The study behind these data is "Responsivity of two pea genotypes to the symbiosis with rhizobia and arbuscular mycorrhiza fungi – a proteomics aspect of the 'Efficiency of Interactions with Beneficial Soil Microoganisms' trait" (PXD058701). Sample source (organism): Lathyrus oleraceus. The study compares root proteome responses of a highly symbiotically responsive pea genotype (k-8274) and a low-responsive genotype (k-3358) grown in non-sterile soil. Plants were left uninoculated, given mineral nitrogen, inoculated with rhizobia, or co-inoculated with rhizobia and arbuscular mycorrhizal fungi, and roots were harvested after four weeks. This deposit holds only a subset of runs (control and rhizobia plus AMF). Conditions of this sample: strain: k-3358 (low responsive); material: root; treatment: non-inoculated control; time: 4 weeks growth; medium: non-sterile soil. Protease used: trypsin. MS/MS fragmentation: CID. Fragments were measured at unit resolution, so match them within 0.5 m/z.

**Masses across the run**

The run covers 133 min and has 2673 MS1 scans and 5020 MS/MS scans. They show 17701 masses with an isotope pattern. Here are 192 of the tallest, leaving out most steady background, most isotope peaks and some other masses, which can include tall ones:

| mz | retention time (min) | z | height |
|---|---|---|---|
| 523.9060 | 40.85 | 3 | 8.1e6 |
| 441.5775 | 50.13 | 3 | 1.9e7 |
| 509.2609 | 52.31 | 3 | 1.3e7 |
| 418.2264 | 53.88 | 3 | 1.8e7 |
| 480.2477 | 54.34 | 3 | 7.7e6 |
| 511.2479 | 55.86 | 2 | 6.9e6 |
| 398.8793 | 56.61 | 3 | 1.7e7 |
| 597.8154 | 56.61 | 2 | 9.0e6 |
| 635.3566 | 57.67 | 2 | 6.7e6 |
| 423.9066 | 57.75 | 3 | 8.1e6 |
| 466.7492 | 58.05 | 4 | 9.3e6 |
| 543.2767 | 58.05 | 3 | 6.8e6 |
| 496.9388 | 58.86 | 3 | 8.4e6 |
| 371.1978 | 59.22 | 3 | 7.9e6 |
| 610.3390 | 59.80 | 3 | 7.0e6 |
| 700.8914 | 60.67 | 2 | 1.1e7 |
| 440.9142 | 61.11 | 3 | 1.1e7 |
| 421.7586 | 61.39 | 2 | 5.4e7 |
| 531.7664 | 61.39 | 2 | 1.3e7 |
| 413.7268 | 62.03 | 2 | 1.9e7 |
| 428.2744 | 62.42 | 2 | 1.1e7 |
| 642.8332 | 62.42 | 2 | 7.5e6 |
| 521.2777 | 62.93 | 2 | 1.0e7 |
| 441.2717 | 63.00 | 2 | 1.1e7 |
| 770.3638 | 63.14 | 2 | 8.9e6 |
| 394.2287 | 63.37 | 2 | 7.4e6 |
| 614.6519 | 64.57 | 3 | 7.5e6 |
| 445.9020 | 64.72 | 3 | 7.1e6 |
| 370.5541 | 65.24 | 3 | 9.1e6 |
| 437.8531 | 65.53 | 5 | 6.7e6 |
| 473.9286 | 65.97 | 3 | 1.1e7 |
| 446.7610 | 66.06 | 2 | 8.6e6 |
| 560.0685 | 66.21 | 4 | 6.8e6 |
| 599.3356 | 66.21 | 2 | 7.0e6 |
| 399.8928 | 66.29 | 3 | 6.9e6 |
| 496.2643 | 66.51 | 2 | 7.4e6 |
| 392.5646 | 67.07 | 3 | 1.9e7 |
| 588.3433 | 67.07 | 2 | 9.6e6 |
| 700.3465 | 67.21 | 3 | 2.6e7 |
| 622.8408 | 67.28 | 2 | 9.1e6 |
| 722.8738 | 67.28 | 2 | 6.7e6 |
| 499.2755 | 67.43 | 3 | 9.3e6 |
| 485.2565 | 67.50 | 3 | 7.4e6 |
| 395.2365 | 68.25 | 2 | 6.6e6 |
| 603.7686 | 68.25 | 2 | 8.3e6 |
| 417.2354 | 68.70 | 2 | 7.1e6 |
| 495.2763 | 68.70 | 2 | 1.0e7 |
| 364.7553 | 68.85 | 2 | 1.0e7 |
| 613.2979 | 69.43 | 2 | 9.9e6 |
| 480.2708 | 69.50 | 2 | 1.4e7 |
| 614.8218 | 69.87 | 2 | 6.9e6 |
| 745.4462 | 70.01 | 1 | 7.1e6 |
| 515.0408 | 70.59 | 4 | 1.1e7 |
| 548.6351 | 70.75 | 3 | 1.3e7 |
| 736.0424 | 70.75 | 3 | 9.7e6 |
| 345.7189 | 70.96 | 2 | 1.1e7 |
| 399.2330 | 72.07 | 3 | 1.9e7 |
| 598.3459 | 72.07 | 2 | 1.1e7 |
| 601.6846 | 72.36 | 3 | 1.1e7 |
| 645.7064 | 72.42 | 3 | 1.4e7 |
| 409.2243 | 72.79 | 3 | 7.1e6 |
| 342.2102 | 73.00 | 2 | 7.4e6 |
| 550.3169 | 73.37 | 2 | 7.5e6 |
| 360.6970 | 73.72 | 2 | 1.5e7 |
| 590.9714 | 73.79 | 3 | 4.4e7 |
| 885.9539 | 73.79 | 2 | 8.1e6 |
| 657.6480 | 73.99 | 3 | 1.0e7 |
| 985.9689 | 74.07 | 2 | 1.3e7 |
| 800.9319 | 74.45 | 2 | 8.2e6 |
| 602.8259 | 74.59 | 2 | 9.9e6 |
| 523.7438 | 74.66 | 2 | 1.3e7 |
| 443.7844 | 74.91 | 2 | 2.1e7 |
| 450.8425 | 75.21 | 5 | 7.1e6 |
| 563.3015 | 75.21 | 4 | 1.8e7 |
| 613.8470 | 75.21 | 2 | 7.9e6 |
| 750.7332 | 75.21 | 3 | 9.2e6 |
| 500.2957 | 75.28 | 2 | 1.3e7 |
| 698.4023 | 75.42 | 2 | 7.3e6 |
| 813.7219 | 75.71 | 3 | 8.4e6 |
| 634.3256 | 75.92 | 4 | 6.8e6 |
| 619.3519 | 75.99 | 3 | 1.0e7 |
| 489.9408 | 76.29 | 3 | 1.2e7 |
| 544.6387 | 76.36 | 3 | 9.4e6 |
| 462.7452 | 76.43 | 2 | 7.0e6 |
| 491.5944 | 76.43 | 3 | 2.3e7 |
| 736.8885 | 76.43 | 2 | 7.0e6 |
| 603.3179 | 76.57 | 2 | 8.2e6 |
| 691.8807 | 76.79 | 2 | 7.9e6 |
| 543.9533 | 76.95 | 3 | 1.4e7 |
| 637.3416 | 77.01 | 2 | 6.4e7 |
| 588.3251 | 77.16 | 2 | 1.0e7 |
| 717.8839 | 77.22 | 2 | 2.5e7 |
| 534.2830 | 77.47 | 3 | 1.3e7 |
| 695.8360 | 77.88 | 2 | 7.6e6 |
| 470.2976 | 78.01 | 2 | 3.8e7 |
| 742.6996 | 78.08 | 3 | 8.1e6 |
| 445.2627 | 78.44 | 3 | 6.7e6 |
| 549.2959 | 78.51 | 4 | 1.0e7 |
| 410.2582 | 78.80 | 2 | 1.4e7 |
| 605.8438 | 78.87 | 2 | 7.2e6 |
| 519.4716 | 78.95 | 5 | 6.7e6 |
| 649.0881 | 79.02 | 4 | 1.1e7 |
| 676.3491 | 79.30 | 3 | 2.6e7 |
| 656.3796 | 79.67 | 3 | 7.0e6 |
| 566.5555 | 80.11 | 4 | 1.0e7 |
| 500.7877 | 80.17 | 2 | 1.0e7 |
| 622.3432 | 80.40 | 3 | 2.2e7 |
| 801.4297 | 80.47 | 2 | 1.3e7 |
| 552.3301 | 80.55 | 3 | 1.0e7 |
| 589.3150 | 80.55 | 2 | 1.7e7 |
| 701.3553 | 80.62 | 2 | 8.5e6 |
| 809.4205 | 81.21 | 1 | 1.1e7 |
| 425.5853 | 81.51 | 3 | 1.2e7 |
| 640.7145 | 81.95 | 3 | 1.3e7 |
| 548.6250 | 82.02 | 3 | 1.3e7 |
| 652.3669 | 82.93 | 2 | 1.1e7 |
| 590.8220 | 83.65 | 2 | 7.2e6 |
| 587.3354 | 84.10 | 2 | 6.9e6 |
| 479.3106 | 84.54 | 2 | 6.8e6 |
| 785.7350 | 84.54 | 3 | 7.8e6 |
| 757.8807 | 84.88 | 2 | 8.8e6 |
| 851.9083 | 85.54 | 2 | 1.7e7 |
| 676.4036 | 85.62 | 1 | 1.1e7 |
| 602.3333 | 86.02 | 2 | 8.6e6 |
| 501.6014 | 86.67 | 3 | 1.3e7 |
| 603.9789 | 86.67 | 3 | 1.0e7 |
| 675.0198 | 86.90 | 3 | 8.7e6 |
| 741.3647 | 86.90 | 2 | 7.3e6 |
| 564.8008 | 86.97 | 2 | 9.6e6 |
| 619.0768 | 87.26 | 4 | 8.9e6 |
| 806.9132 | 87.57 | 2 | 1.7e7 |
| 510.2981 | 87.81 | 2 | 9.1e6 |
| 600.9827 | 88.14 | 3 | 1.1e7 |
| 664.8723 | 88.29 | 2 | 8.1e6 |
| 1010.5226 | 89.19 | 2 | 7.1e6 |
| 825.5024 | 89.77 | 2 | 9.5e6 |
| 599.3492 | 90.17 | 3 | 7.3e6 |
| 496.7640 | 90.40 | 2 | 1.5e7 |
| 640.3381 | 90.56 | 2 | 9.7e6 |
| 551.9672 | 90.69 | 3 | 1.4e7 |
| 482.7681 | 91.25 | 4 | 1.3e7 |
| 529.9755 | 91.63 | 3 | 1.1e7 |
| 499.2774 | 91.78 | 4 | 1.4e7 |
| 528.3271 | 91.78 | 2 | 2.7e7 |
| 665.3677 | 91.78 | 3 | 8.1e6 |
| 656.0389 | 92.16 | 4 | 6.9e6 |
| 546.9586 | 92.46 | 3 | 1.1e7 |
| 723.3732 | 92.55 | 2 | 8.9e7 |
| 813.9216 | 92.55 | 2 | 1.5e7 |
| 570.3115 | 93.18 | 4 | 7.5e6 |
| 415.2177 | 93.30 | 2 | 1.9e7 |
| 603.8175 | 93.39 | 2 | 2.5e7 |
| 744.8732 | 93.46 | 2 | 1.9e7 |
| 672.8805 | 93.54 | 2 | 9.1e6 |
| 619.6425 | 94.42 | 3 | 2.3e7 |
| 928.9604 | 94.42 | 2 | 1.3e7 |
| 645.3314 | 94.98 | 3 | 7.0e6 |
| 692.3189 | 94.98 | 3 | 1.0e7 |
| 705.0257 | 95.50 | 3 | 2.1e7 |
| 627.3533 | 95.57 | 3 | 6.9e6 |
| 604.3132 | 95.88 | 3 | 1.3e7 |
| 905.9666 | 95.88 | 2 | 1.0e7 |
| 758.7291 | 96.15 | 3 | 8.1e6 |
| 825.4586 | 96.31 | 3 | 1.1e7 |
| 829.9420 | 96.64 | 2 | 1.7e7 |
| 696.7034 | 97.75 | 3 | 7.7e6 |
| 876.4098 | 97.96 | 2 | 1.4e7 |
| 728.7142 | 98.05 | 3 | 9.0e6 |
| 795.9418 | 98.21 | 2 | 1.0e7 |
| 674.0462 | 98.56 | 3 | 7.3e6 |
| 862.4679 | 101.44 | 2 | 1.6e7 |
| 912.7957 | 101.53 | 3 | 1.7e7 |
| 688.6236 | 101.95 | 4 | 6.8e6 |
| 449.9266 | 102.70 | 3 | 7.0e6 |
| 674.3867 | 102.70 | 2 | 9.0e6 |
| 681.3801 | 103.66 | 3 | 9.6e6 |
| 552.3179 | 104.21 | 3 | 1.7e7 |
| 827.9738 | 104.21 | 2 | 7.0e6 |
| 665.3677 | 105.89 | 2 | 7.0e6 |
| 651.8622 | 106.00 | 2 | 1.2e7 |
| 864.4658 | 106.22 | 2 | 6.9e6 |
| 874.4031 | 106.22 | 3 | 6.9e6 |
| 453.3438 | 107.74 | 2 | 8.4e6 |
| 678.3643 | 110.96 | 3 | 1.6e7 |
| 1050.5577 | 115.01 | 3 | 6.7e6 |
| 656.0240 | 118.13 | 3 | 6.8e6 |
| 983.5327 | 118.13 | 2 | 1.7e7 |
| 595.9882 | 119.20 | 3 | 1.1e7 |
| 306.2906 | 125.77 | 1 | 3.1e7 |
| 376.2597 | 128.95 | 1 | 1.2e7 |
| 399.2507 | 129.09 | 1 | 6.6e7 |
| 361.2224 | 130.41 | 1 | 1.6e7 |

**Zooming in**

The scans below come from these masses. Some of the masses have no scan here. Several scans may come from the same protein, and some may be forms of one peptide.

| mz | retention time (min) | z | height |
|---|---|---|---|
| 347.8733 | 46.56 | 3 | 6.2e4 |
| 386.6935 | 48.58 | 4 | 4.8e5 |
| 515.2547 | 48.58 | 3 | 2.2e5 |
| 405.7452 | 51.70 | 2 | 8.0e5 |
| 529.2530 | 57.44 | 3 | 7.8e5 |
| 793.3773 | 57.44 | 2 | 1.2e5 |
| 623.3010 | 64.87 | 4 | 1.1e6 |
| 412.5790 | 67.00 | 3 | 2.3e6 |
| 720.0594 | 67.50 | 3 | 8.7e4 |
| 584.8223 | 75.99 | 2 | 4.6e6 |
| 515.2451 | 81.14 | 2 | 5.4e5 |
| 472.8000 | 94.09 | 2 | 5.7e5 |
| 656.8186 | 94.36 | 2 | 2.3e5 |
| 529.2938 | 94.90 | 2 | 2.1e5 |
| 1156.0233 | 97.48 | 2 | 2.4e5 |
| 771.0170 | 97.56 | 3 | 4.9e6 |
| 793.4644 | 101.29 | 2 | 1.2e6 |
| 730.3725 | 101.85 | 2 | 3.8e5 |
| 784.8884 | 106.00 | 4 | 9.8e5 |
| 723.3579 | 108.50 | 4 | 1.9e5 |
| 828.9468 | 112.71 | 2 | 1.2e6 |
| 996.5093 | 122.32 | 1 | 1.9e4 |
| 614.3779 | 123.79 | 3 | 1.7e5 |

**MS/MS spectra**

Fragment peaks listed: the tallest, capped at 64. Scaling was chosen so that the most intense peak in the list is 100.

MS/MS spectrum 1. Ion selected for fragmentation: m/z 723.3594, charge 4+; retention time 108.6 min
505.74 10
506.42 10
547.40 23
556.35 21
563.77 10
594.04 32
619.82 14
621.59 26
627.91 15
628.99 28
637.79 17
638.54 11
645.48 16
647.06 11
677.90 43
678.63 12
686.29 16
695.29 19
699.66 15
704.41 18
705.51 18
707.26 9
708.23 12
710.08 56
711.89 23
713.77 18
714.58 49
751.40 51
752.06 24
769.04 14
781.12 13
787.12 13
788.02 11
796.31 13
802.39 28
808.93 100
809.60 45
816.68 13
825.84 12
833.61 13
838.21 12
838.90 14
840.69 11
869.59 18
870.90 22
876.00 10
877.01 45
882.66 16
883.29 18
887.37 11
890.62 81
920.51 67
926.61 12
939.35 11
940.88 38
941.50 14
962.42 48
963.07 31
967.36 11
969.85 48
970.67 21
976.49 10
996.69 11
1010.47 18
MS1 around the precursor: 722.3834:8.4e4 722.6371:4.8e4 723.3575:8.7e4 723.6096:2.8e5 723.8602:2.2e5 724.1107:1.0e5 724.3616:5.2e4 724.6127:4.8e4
Peak annotations: {"677.90": "y(12)^2", "751.40": "y(13)^2", "808.93": "y(14)^2", "890.62": "y(15)^2", "594.04": "y(15)^3", "976.49": "y(17)^2", "939.35": "b(9)", "1010.47": "b(10)", "556.35": "b(11)^2", "695.29": "b(13)^2", "769.04": "b(14)^2", "940.88": "y(16)^2 or b(17)^2"}
Candidate: LMSHPNDGSATYDFIDDWVKIGLPAK - confident, 99%

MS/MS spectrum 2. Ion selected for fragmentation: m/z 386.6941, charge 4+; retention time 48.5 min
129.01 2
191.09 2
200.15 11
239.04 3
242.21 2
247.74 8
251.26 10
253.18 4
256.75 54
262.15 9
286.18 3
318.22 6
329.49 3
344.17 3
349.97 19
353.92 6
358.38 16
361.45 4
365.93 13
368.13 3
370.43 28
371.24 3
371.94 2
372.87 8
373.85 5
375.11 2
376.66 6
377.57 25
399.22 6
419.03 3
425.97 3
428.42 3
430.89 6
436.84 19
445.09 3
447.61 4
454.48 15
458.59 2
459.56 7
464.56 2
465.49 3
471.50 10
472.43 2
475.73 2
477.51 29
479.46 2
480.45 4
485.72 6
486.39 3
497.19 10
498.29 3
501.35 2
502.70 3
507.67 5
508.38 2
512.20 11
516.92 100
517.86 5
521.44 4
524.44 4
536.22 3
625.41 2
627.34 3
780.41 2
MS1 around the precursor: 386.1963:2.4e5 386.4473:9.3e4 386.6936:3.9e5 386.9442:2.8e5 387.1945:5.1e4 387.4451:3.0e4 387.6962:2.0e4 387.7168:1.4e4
Peak annotations: {"262.15": "y(2)", "399.22": "y(3)", "200.15": "y(3)^2", "512.20": "y(4)", "256.75": "y(4)^2", "627.34": "y(5)", "475.73": "y(7)^2", "524.44": "y(8)^2", "477.51": "y(11)^3", "368.13": "b(4)", "497.19": "b(5)", "780.41": "b(7)", "516.92": "b(9)^2", "349.97": "y(8)^3 or b(4)-18", "498.29": "b(5) 13C"}
Candidate: GGPREPWHDIHSR - probable, 95%

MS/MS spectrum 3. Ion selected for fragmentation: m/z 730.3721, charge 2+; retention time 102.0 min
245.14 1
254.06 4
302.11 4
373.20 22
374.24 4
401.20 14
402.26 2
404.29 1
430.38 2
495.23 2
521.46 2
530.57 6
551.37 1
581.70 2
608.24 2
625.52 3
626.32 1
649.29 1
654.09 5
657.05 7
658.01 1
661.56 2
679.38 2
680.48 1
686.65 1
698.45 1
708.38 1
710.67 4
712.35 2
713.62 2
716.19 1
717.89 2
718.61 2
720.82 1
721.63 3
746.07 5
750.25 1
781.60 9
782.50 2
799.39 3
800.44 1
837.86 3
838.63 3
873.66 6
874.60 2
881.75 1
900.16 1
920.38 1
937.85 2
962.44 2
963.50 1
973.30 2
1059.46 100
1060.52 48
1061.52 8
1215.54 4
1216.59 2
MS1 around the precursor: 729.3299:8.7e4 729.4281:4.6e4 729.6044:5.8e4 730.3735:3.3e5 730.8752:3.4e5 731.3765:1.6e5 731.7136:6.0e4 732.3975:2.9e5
Peak annotations: {"799.39": "y(6)", "1059.46": "y(8)", "1215.54": "y(10)", "608.24": "y(10)^2", "657.05": "y(11)^2", "302.11": "b(3)", "401.20": "b(4)", "373.20": "a(4)", "402.26": "b(4) 13C", "800.44": "y(6) 13C", "1060.52": "y(8) 13C", "1216.59": "y(10) 13C"}
Candidate: FPGVPYTFFTQR - confident, 99%

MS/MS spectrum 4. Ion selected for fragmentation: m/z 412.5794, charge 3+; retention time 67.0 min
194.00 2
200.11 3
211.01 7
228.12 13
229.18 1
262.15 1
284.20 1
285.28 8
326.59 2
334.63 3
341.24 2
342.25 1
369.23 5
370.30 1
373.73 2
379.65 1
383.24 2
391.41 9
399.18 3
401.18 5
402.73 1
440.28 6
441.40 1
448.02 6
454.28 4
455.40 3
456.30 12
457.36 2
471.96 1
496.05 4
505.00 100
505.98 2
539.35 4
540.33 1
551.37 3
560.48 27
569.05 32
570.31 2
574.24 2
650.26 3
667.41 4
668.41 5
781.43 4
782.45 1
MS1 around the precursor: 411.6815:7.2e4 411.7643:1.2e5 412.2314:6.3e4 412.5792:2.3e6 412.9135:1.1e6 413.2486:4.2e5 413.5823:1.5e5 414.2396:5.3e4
Peak annotations: {"399.18": "y(3)", "456.30": "y(4)", "285.28": "y(5)^2", "668.41": "y(6)", "781.43": "y(7)", "391.41": "y(7)^2", "505.00": "y(9)^2", "569.05": "y(10)^2", "228.12": "b(2)", "667.41": "b(6)", "560.48": "y(10)-17^2", "457.36": "y(4) 13C", "782.45": "y(7) 13C"}
Candidate: VQNILVIGHSR - confident, 99%

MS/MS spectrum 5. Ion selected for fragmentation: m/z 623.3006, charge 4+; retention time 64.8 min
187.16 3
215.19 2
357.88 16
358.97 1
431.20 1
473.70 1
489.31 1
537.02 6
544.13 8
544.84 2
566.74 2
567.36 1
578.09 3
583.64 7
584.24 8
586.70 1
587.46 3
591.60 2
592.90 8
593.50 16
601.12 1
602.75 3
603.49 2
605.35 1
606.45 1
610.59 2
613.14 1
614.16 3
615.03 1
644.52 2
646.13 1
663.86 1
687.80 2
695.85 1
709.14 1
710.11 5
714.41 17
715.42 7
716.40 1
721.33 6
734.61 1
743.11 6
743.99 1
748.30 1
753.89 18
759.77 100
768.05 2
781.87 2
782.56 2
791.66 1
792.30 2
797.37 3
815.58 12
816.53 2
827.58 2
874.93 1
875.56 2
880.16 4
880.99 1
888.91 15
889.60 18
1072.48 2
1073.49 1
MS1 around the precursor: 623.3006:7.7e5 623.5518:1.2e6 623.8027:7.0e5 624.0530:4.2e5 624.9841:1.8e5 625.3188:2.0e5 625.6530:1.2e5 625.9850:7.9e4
Peak annotations: {"714.41": "y(7)", "357.88": "y(7)^2", "537.02": "y(10)^2", "743.11": "y(13)^2", "759.77": "y(20)^3", "215.19": "b(2)", "710.11": "b(12)^2", "815.58": "b(14)^2", "544.13": "b(14)^3", "888.91": "b(15)^2", "187.16": "a(2)", "715.42": "y(7) 13C"}
Candidate: TLDTAHHDDFHQPNFPGATIQK - confident, 99%

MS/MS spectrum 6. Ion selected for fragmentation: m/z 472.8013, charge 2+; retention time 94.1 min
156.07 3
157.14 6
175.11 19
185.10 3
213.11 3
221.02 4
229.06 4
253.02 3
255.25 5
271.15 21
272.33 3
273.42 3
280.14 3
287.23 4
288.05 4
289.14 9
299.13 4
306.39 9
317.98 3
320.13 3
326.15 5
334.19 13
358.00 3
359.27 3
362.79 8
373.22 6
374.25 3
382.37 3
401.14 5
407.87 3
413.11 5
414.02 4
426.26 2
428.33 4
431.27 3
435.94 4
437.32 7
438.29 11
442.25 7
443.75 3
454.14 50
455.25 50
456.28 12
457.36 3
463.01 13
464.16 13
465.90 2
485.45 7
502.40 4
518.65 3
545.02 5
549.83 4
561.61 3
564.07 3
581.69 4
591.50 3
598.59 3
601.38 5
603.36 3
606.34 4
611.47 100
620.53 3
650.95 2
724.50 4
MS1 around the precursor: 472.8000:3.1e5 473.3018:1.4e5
Peak annotations: {"175.11": "y(1)", "401.14": "y(3)", "611.47": "y(5)", "724.50": "y(6)", "362.79": "y(6)^2", "221.02": "b(2)", "334.19": "b(3)", "431.27": "b(4)", "157.14": "y(1)-18", "271.15": "y(2)-17", "306.39": "y(5)^2 or a(3)"}
Candidate: YGIPILIR - confident, 98%

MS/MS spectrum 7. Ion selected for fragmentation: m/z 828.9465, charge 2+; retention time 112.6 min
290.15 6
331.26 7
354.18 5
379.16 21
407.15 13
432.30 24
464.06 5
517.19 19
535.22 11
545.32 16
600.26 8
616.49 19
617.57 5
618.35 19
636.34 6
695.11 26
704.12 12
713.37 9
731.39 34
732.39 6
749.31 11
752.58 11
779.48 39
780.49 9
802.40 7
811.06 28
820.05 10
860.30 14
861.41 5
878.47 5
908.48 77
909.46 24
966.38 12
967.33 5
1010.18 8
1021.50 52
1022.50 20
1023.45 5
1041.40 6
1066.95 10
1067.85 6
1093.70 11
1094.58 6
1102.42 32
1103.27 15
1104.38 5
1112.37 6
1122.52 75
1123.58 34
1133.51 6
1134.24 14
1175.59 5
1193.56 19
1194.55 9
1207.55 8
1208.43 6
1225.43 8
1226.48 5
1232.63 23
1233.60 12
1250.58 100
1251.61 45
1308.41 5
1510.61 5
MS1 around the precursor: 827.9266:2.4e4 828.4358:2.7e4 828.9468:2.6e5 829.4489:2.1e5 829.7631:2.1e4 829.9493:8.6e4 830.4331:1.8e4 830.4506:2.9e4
Peak annotations: {"331.26": "y(3)", "432.30": "y(4)", "545.32": "y(5)", "616.49": "y(6)", "779.48": "y(7)", "908.48": "y(8)", "1021.50": "y(9)", "1122.52": "y(10)", "1193.56": "y(11)", "1250.58": "y(12)", "704.12": "y(14)^2", "407.15": "b(4)", "464.06": "b(5)", "535.22": "b(6)", "636.34": "b(7)", "749.31": "b(8)", "878.47": "b(9)", "1041.40": "b(10)", "1112.37": "b(11)", "1225.43": "b(12)", "1510.61": "b(15)", "1175.59": "y(11)-18", "1232.63": "y(12)-18", "695.11": "y(14)-18^2", "290.15": "b(3)-18", "517.19": "b(6)-18", "618.35": "b(7)-18", "731.39": "b(8)-18", "860.30": "b(9)-18", "1207.55": "b(12)-18", "379.16": "a(4)", "820.05": "precursor-18^2", "617.57": "y(6) 13C", "732.39": "b(8)-18 13C", "780.49": "y(7) 13C", "861.41": "b(9)-18 13C", "909.46": "y(8) 13C", "1022.50": "y(9) 13C", "1123.58": "y(10) 13C", "1194.55": "y(11) 13C", "1208.43": "b(12)-18 13C", "1226.48": "b(12) 13C", "1233.60": "y(12)-18 13C", "1251.61": "y(12) 13C"}
Candidate: YSGVGATIEYAITALK - confident, 99%

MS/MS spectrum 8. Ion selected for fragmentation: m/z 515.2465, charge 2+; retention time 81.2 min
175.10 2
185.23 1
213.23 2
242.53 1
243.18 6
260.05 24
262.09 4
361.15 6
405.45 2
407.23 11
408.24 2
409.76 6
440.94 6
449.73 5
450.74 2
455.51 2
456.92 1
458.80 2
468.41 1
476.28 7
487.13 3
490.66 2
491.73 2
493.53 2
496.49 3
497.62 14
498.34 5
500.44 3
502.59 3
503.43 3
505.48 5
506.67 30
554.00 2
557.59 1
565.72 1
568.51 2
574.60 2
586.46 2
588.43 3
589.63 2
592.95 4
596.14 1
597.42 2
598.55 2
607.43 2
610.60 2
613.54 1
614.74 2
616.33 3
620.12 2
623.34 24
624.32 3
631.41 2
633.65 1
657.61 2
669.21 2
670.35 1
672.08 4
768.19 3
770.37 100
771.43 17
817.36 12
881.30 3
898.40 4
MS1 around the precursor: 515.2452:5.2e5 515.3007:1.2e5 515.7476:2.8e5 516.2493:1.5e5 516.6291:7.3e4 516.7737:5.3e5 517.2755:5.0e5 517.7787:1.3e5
Peak annotations: {"262.09": "y(2)", "361.15": "y(3)", "476.28": "y(4)", "623.34": "y(5)", "770.37": "y(6)", "898.40": "y(7)", "449.73": "y(7)^2", "260.05": "b(2)", "407.23": "b(3)", "669.21": "b(5)", "768.19": "b(6)", "881.30": "y(7)-17", "243.18": "b(2)-17", "408.24": "b(3) 13C", "624.32": "y(5) 13C", "771.43": "y(6) 13C"}
Candidate: MQFFDVSR - confident, 99%

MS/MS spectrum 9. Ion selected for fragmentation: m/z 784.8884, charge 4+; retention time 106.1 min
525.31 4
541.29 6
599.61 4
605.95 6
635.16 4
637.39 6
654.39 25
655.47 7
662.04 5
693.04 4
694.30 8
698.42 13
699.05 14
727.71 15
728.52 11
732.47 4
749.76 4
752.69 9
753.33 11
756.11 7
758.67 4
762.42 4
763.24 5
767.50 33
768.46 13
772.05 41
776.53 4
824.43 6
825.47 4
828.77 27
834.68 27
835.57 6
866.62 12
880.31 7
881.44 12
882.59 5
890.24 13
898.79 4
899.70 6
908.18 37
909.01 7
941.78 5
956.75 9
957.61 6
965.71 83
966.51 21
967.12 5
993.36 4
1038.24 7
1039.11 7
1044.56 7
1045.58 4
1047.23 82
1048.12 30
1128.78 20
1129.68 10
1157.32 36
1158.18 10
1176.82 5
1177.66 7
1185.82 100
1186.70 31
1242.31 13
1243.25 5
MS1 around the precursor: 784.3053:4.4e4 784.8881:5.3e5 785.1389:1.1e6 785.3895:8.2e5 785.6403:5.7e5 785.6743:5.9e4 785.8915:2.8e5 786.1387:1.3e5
Peak annotations: {"694.30": "y(6)", "880.31": "y(7)", "993.36": "y(8)", "834.68": "y(14)^2", "908.18": "y(15)^2", "1047.23": "y(17)^2", "698.42": "y(17)^3", "1128.78": "y(18)^2", "752.69": "y(18)^3", "1157.32": "y(19)^2", "772.05": "y(19)^3", "1185.82": "y(20)^2", "1242.31": "y(21)^2", "828.77": "y(21)^3", "541.29": "b(5)", "654.39": "b(6)", "767.50": "b(7)", "824.43": "b(8)", "881.44": "b(9)", "1044.56": "b(10)", "637.39": "b(6)-17", "965.71": "y(16)^2 or y(25)^3", "655.47": "b(6) 13C", "768.46": "b(7) 13C", "882.59": "b(9) 13C", "1045.58": "b(10) 13C"}
Candidate: NKNLALLGGYYDFVNGEFKLWNHESHA - confident, 99%

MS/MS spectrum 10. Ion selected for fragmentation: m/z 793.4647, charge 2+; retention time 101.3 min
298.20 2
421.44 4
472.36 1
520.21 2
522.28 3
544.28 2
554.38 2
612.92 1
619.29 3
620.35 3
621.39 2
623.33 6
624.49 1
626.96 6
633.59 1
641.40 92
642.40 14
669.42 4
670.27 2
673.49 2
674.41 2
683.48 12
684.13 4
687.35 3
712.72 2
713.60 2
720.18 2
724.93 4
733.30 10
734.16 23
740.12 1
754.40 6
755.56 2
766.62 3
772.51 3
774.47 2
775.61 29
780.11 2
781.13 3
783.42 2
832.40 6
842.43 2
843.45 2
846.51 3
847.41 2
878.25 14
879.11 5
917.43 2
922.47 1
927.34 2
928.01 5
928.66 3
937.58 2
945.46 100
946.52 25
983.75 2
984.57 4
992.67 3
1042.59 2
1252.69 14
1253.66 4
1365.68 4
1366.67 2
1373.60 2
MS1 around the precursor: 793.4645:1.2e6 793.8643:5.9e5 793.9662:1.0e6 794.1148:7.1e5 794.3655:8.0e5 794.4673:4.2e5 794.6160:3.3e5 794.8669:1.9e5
Peak annotations: {"544.28": "y(5)", "641.40": "y(6)", "754.40": "y(7)", "687.35": "y(13)^2", "669.42": "b(7)", "832.40": "b(8)", "945.46": "b(9)", "1042.59": "b(10)", "1252.69": "b(12)", "1365.68": "b(13)", "683.48": "b(13)^2", "734.16": "b(14)^2", "623.33": "y(6)-18", "624.49": "y(6)-18 13C", "642.40": "y(6) 13C", "670.27": "b(7) 13C", "755.56": "y(7) 13C", "946.52": "b(9) 13C", "1253.66": "b(12) 13C", "1366.67": "b(13) 13C"}
Candidate: VLGGKVDYLPPILTT - confident, 98%

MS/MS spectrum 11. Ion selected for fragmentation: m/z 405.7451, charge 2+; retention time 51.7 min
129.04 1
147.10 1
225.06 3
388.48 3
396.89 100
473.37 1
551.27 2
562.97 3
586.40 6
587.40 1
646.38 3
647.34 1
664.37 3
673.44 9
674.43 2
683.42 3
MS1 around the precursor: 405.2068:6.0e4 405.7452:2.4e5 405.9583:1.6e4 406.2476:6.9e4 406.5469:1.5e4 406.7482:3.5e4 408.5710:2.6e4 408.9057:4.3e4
Peak annotations: {"147.10": "y(1)", "586.40": "y(5)", "673.44": "y(6)", "225.06": "b(2)", "551.27": "b(5)", "664.37": "b(6)", "646.38": "b(6)-18", "396.89": "precursor-18^2", "587.40": "y(5) 13C", "674.43": "y(6) 13C"}
Candidate: HSLVNLK - confident, 99%

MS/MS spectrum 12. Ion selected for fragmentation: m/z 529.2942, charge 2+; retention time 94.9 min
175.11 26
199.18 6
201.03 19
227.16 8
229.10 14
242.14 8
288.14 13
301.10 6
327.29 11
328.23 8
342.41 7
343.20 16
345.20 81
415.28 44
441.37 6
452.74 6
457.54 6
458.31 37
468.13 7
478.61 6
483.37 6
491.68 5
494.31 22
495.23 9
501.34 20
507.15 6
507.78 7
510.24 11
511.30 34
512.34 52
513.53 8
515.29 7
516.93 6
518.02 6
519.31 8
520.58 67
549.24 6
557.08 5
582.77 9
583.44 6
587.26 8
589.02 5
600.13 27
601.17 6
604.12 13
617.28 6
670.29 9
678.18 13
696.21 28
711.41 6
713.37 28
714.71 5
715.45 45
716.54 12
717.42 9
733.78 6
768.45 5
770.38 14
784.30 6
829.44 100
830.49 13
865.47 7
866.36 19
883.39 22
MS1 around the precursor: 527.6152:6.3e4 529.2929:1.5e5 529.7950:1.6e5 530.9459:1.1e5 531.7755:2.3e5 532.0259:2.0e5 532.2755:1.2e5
Peak annotations: {"175.11": "y(1)", "288.14": "y(2)", "345.20": "y(3)", "458.31": "y(4)", "715.45": "y(6)", "829.44": "y(7)", "415.28": "y(7)^2", "229.10": "b(2)", "343.20": "b(3)", "600.13": "b(5)", "713.37": "b(6)", "770.38": "b(7)", "883.39": "b(8)", "327.29": "y(3)-18", "865.47": "b(8)-18", "866.36": "b(8)-17", "201.03": "a(2)", "511.30": "b(4)-18 or y(5)-18", "520.58": "precursor-18^2", "601.17": "b(5) 13C", "716.54": "y(6) 13C", "830.49": "y(7) 13C"}
Candidate: DLNWALGIR - confident, 99%

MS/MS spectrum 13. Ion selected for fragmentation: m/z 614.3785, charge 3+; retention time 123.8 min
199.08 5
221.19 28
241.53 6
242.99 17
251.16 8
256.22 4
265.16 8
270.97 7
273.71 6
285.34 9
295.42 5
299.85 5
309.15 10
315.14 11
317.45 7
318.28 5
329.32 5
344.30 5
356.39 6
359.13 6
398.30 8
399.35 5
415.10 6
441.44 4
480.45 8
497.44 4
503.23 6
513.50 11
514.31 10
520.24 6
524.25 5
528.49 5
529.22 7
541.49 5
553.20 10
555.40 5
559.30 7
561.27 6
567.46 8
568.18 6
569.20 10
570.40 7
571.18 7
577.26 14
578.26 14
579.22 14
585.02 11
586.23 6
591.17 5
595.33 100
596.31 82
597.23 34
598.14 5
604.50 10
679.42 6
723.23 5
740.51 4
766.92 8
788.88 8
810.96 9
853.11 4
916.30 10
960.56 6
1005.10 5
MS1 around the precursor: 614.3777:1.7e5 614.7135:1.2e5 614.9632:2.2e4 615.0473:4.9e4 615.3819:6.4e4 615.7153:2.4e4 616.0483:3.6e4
Peak annotations: none
Candidate: no confident match

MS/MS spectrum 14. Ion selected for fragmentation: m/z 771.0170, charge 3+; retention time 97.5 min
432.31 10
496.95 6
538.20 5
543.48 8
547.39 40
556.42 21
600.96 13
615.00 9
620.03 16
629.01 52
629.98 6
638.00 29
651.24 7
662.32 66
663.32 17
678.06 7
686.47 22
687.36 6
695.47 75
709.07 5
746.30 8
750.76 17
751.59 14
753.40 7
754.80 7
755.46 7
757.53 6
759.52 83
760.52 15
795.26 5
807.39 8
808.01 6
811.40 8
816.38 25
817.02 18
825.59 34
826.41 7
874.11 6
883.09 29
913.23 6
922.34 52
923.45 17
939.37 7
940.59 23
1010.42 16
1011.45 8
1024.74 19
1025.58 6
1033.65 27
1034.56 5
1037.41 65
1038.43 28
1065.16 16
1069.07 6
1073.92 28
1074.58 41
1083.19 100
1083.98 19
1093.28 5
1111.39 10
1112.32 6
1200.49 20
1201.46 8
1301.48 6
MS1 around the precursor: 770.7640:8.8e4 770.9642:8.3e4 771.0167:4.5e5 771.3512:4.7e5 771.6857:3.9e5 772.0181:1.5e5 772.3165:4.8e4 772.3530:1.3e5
Against scan 1, this peptide measures about 579.38 Da lighter. Shared peaks include that scan's b(9), b(10), b(11)^2 and b(13)^2. Shifted by that mass, divided by the ion's charge: that scan's y(15)^2 to 600.96 (y(9)^2 here).
Peak annotations: {"432.31": "y(3)", "547.39": "y(4)", "662.32": "y(5)", "922.34": "y(7)", "1037.41": "y(8)", "1200.49": "y(9)", "600.96": "y(9)^2", "1301.48": "y(10)", "651.24": "y(10)^2", "795.26": "b(7)", "939.37": "b(9)", "1010.42": "b(10)", "1111.39": "b(11)", "556.42": "b(11)^2", "638.00": "b(12)^2", "695.47": "b(13)^2", "825.59": "b(15)^2", "883.09": "b(16)^2", "940.59": "b(17)^2", "1033.65": "b(18)^2", "1083.19": "b(19)^2", "807.39": "y(14)-18^2", "629.01": "b(12)-18^2", "1073.92": "b(19)-18^2", "538.20": "a(5)", "686.47": "b(13)-18^2 or y(11)^2", "816.38": "y(14)^2 or b(15)-18^2", "663.32": "y(5) 13C", "923.45": "y(7) 13C", "1011.45": "b(10) 13C", "1038.43": "y(8) 13C", "1112.32": "b(11) 13C", "1201.46": "y(9) 13C"}
Candidate: LMSHPNDGSATYDFIDDWVK - confident, 99%

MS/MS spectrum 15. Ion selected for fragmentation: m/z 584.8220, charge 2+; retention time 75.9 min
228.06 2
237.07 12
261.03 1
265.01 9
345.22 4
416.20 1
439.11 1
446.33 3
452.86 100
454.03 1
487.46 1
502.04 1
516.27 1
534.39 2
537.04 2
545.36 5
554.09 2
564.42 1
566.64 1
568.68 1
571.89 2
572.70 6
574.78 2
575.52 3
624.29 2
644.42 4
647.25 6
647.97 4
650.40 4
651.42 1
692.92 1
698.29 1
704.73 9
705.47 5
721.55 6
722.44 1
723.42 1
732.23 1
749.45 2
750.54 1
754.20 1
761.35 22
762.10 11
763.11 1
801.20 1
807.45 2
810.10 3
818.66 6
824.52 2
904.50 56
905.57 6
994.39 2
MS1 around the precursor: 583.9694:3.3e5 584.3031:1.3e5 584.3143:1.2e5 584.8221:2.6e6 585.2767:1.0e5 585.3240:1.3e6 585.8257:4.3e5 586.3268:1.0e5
Peak annotations: {"345.22": "y(3)", "446.33": "y(4)", "545.36": "y(5)", "644.42": "y(6)", "904.50": "y(8)", "452.86": "y(8)^2", "534.39": "y(9)^2", "265.01": "b(2)", "624.29": "b(5)", "824.52": "b(7)", "705.47": "b(6)-18", "237.07": "a(2)", "905.57": "y(8) 13C"}
Candidate: TYPYVVTGIR - confident, 99%

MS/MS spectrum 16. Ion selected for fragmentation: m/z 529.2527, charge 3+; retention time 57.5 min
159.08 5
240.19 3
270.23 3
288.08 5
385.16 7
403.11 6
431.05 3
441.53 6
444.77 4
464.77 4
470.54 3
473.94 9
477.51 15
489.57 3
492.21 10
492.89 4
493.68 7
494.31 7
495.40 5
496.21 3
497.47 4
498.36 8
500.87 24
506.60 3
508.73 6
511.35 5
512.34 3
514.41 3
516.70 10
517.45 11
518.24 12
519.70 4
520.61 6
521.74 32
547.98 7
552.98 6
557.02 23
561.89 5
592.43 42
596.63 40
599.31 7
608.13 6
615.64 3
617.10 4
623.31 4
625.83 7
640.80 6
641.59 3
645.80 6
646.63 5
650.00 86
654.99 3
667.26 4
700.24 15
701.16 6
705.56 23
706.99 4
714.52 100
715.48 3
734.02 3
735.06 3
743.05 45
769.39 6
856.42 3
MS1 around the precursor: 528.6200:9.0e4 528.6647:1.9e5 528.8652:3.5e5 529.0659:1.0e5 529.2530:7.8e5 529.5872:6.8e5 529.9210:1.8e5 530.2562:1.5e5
Peak annotations: {"498.36": "y(4)", "599.31": "y(5)", "769.39": "y(7)", "492.21": "y(9)^2", "557.02": "y(10)^2", "592.43": "y(11)^2", "650.00": "y(12)^2", "714.52": "y(13)^2", "743.05": "y(14)^2", "159.08": "b(2)", "288.08": "b(3)", "403.11": "b(4)", "473.94": "b(5)", "705.56": "y(13)-18^2"}
Candidate: TGEDAETLGLTGHER - confident, 99%

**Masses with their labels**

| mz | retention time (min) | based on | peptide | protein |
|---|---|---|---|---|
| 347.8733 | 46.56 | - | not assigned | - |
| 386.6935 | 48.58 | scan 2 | GGPREPWHDIHSR | Phospholipase D (A0A9D4X3I6) |
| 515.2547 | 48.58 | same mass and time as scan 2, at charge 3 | GGPREPWHDIHSR | Phospholipase D (A0A9D4X3I6) |
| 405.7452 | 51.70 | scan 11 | HSLVNLK | Carbonic anhydrase (A0A9D5AIP4) |
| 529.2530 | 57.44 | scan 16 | TGEDAETLGLTGHER | Aconitate hydratase (A0A9D4YK54) |
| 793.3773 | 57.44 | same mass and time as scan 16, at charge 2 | TGEDAETLGLTGHER | Aconitate hydratase (A0A9D4YK54) |
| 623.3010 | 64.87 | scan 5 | TLDTAHHDDFHQPNFPGATIQK | Phospholipase D (A0A9D4X3I6) |
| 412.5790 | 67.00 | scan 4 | VQNILVIGHSR | Carbonic anhydrase (A0A9D5AIP4) |
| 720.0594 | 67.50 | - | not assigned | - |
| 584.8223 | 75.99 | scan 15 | TYPYVVTGIR | Carbonic anhydrase (A0A9D5AIP4) |
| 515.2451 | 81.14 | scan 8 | MQFFDVSR | Phospholipase D (A0A9D4X3I6) |
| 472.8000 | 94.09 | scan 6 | YGIPILIR | Bifunctional aspartokinase/homoserine dehydrogenase 1 (A0A9D4ZWH6) |
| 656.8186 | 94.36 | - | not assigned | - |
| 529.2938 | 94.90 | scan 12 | DLNWALGIR | Phospholipase D (A0A9D4X3I6) |
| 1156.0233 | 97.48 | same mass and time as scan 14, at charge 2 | LMSHPNDGSATYDFIDDWVK | Carbonic anhydrase (A0A9D5AIP4) |
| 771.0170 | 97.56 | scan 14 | LMSHPNDGSATYDFIDDWVK | Carbonic anhydrase (A0A9D5AIP4) |
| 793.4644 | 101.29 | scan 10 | VLGGKVDYLPPILTT | Phospholipase D (A0A9D4X3I6) |
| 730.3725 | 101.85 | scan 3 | FPGVPYTFFTQR | Phospholipase D (A0A9D4X3I6) |
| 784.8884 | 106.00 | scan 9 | NKNLALLGGYYDFVNGEFKLWNHESHA | Carbonic anhydrase (A0A9D5AIP4) |
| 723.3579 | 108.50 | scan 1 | LMSHPNDGSATYDFIDDWVKIGLPAK | Carbonic anhydrase (A0A9D5AIP4) |
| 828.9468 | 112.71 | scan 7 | YSGVGATIEYAITALK | Carbonic anhydrase (A0A9D5AIP4) |
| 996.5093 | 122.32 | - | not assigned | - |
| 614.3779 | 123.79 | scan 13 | not assigned | - |

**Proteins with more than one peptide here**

- Scans 1, 4, 7, 9, 11, 14 and 15: 7 peptides of Carbonic anhydrase (KIW84_053353, A0A9D5AIP4). These scans cover residues 120-146, 153-178 and 204-247 of its 247 residues.
- Scans 2, 3, 5, 8, 10 and 12: 6 peptides of Phospholipase D (KIW84_058313, A0A9D4X3I6). These scans cover residues 145-161, 165-176, 376-410 and 795-809 of its 812 residues.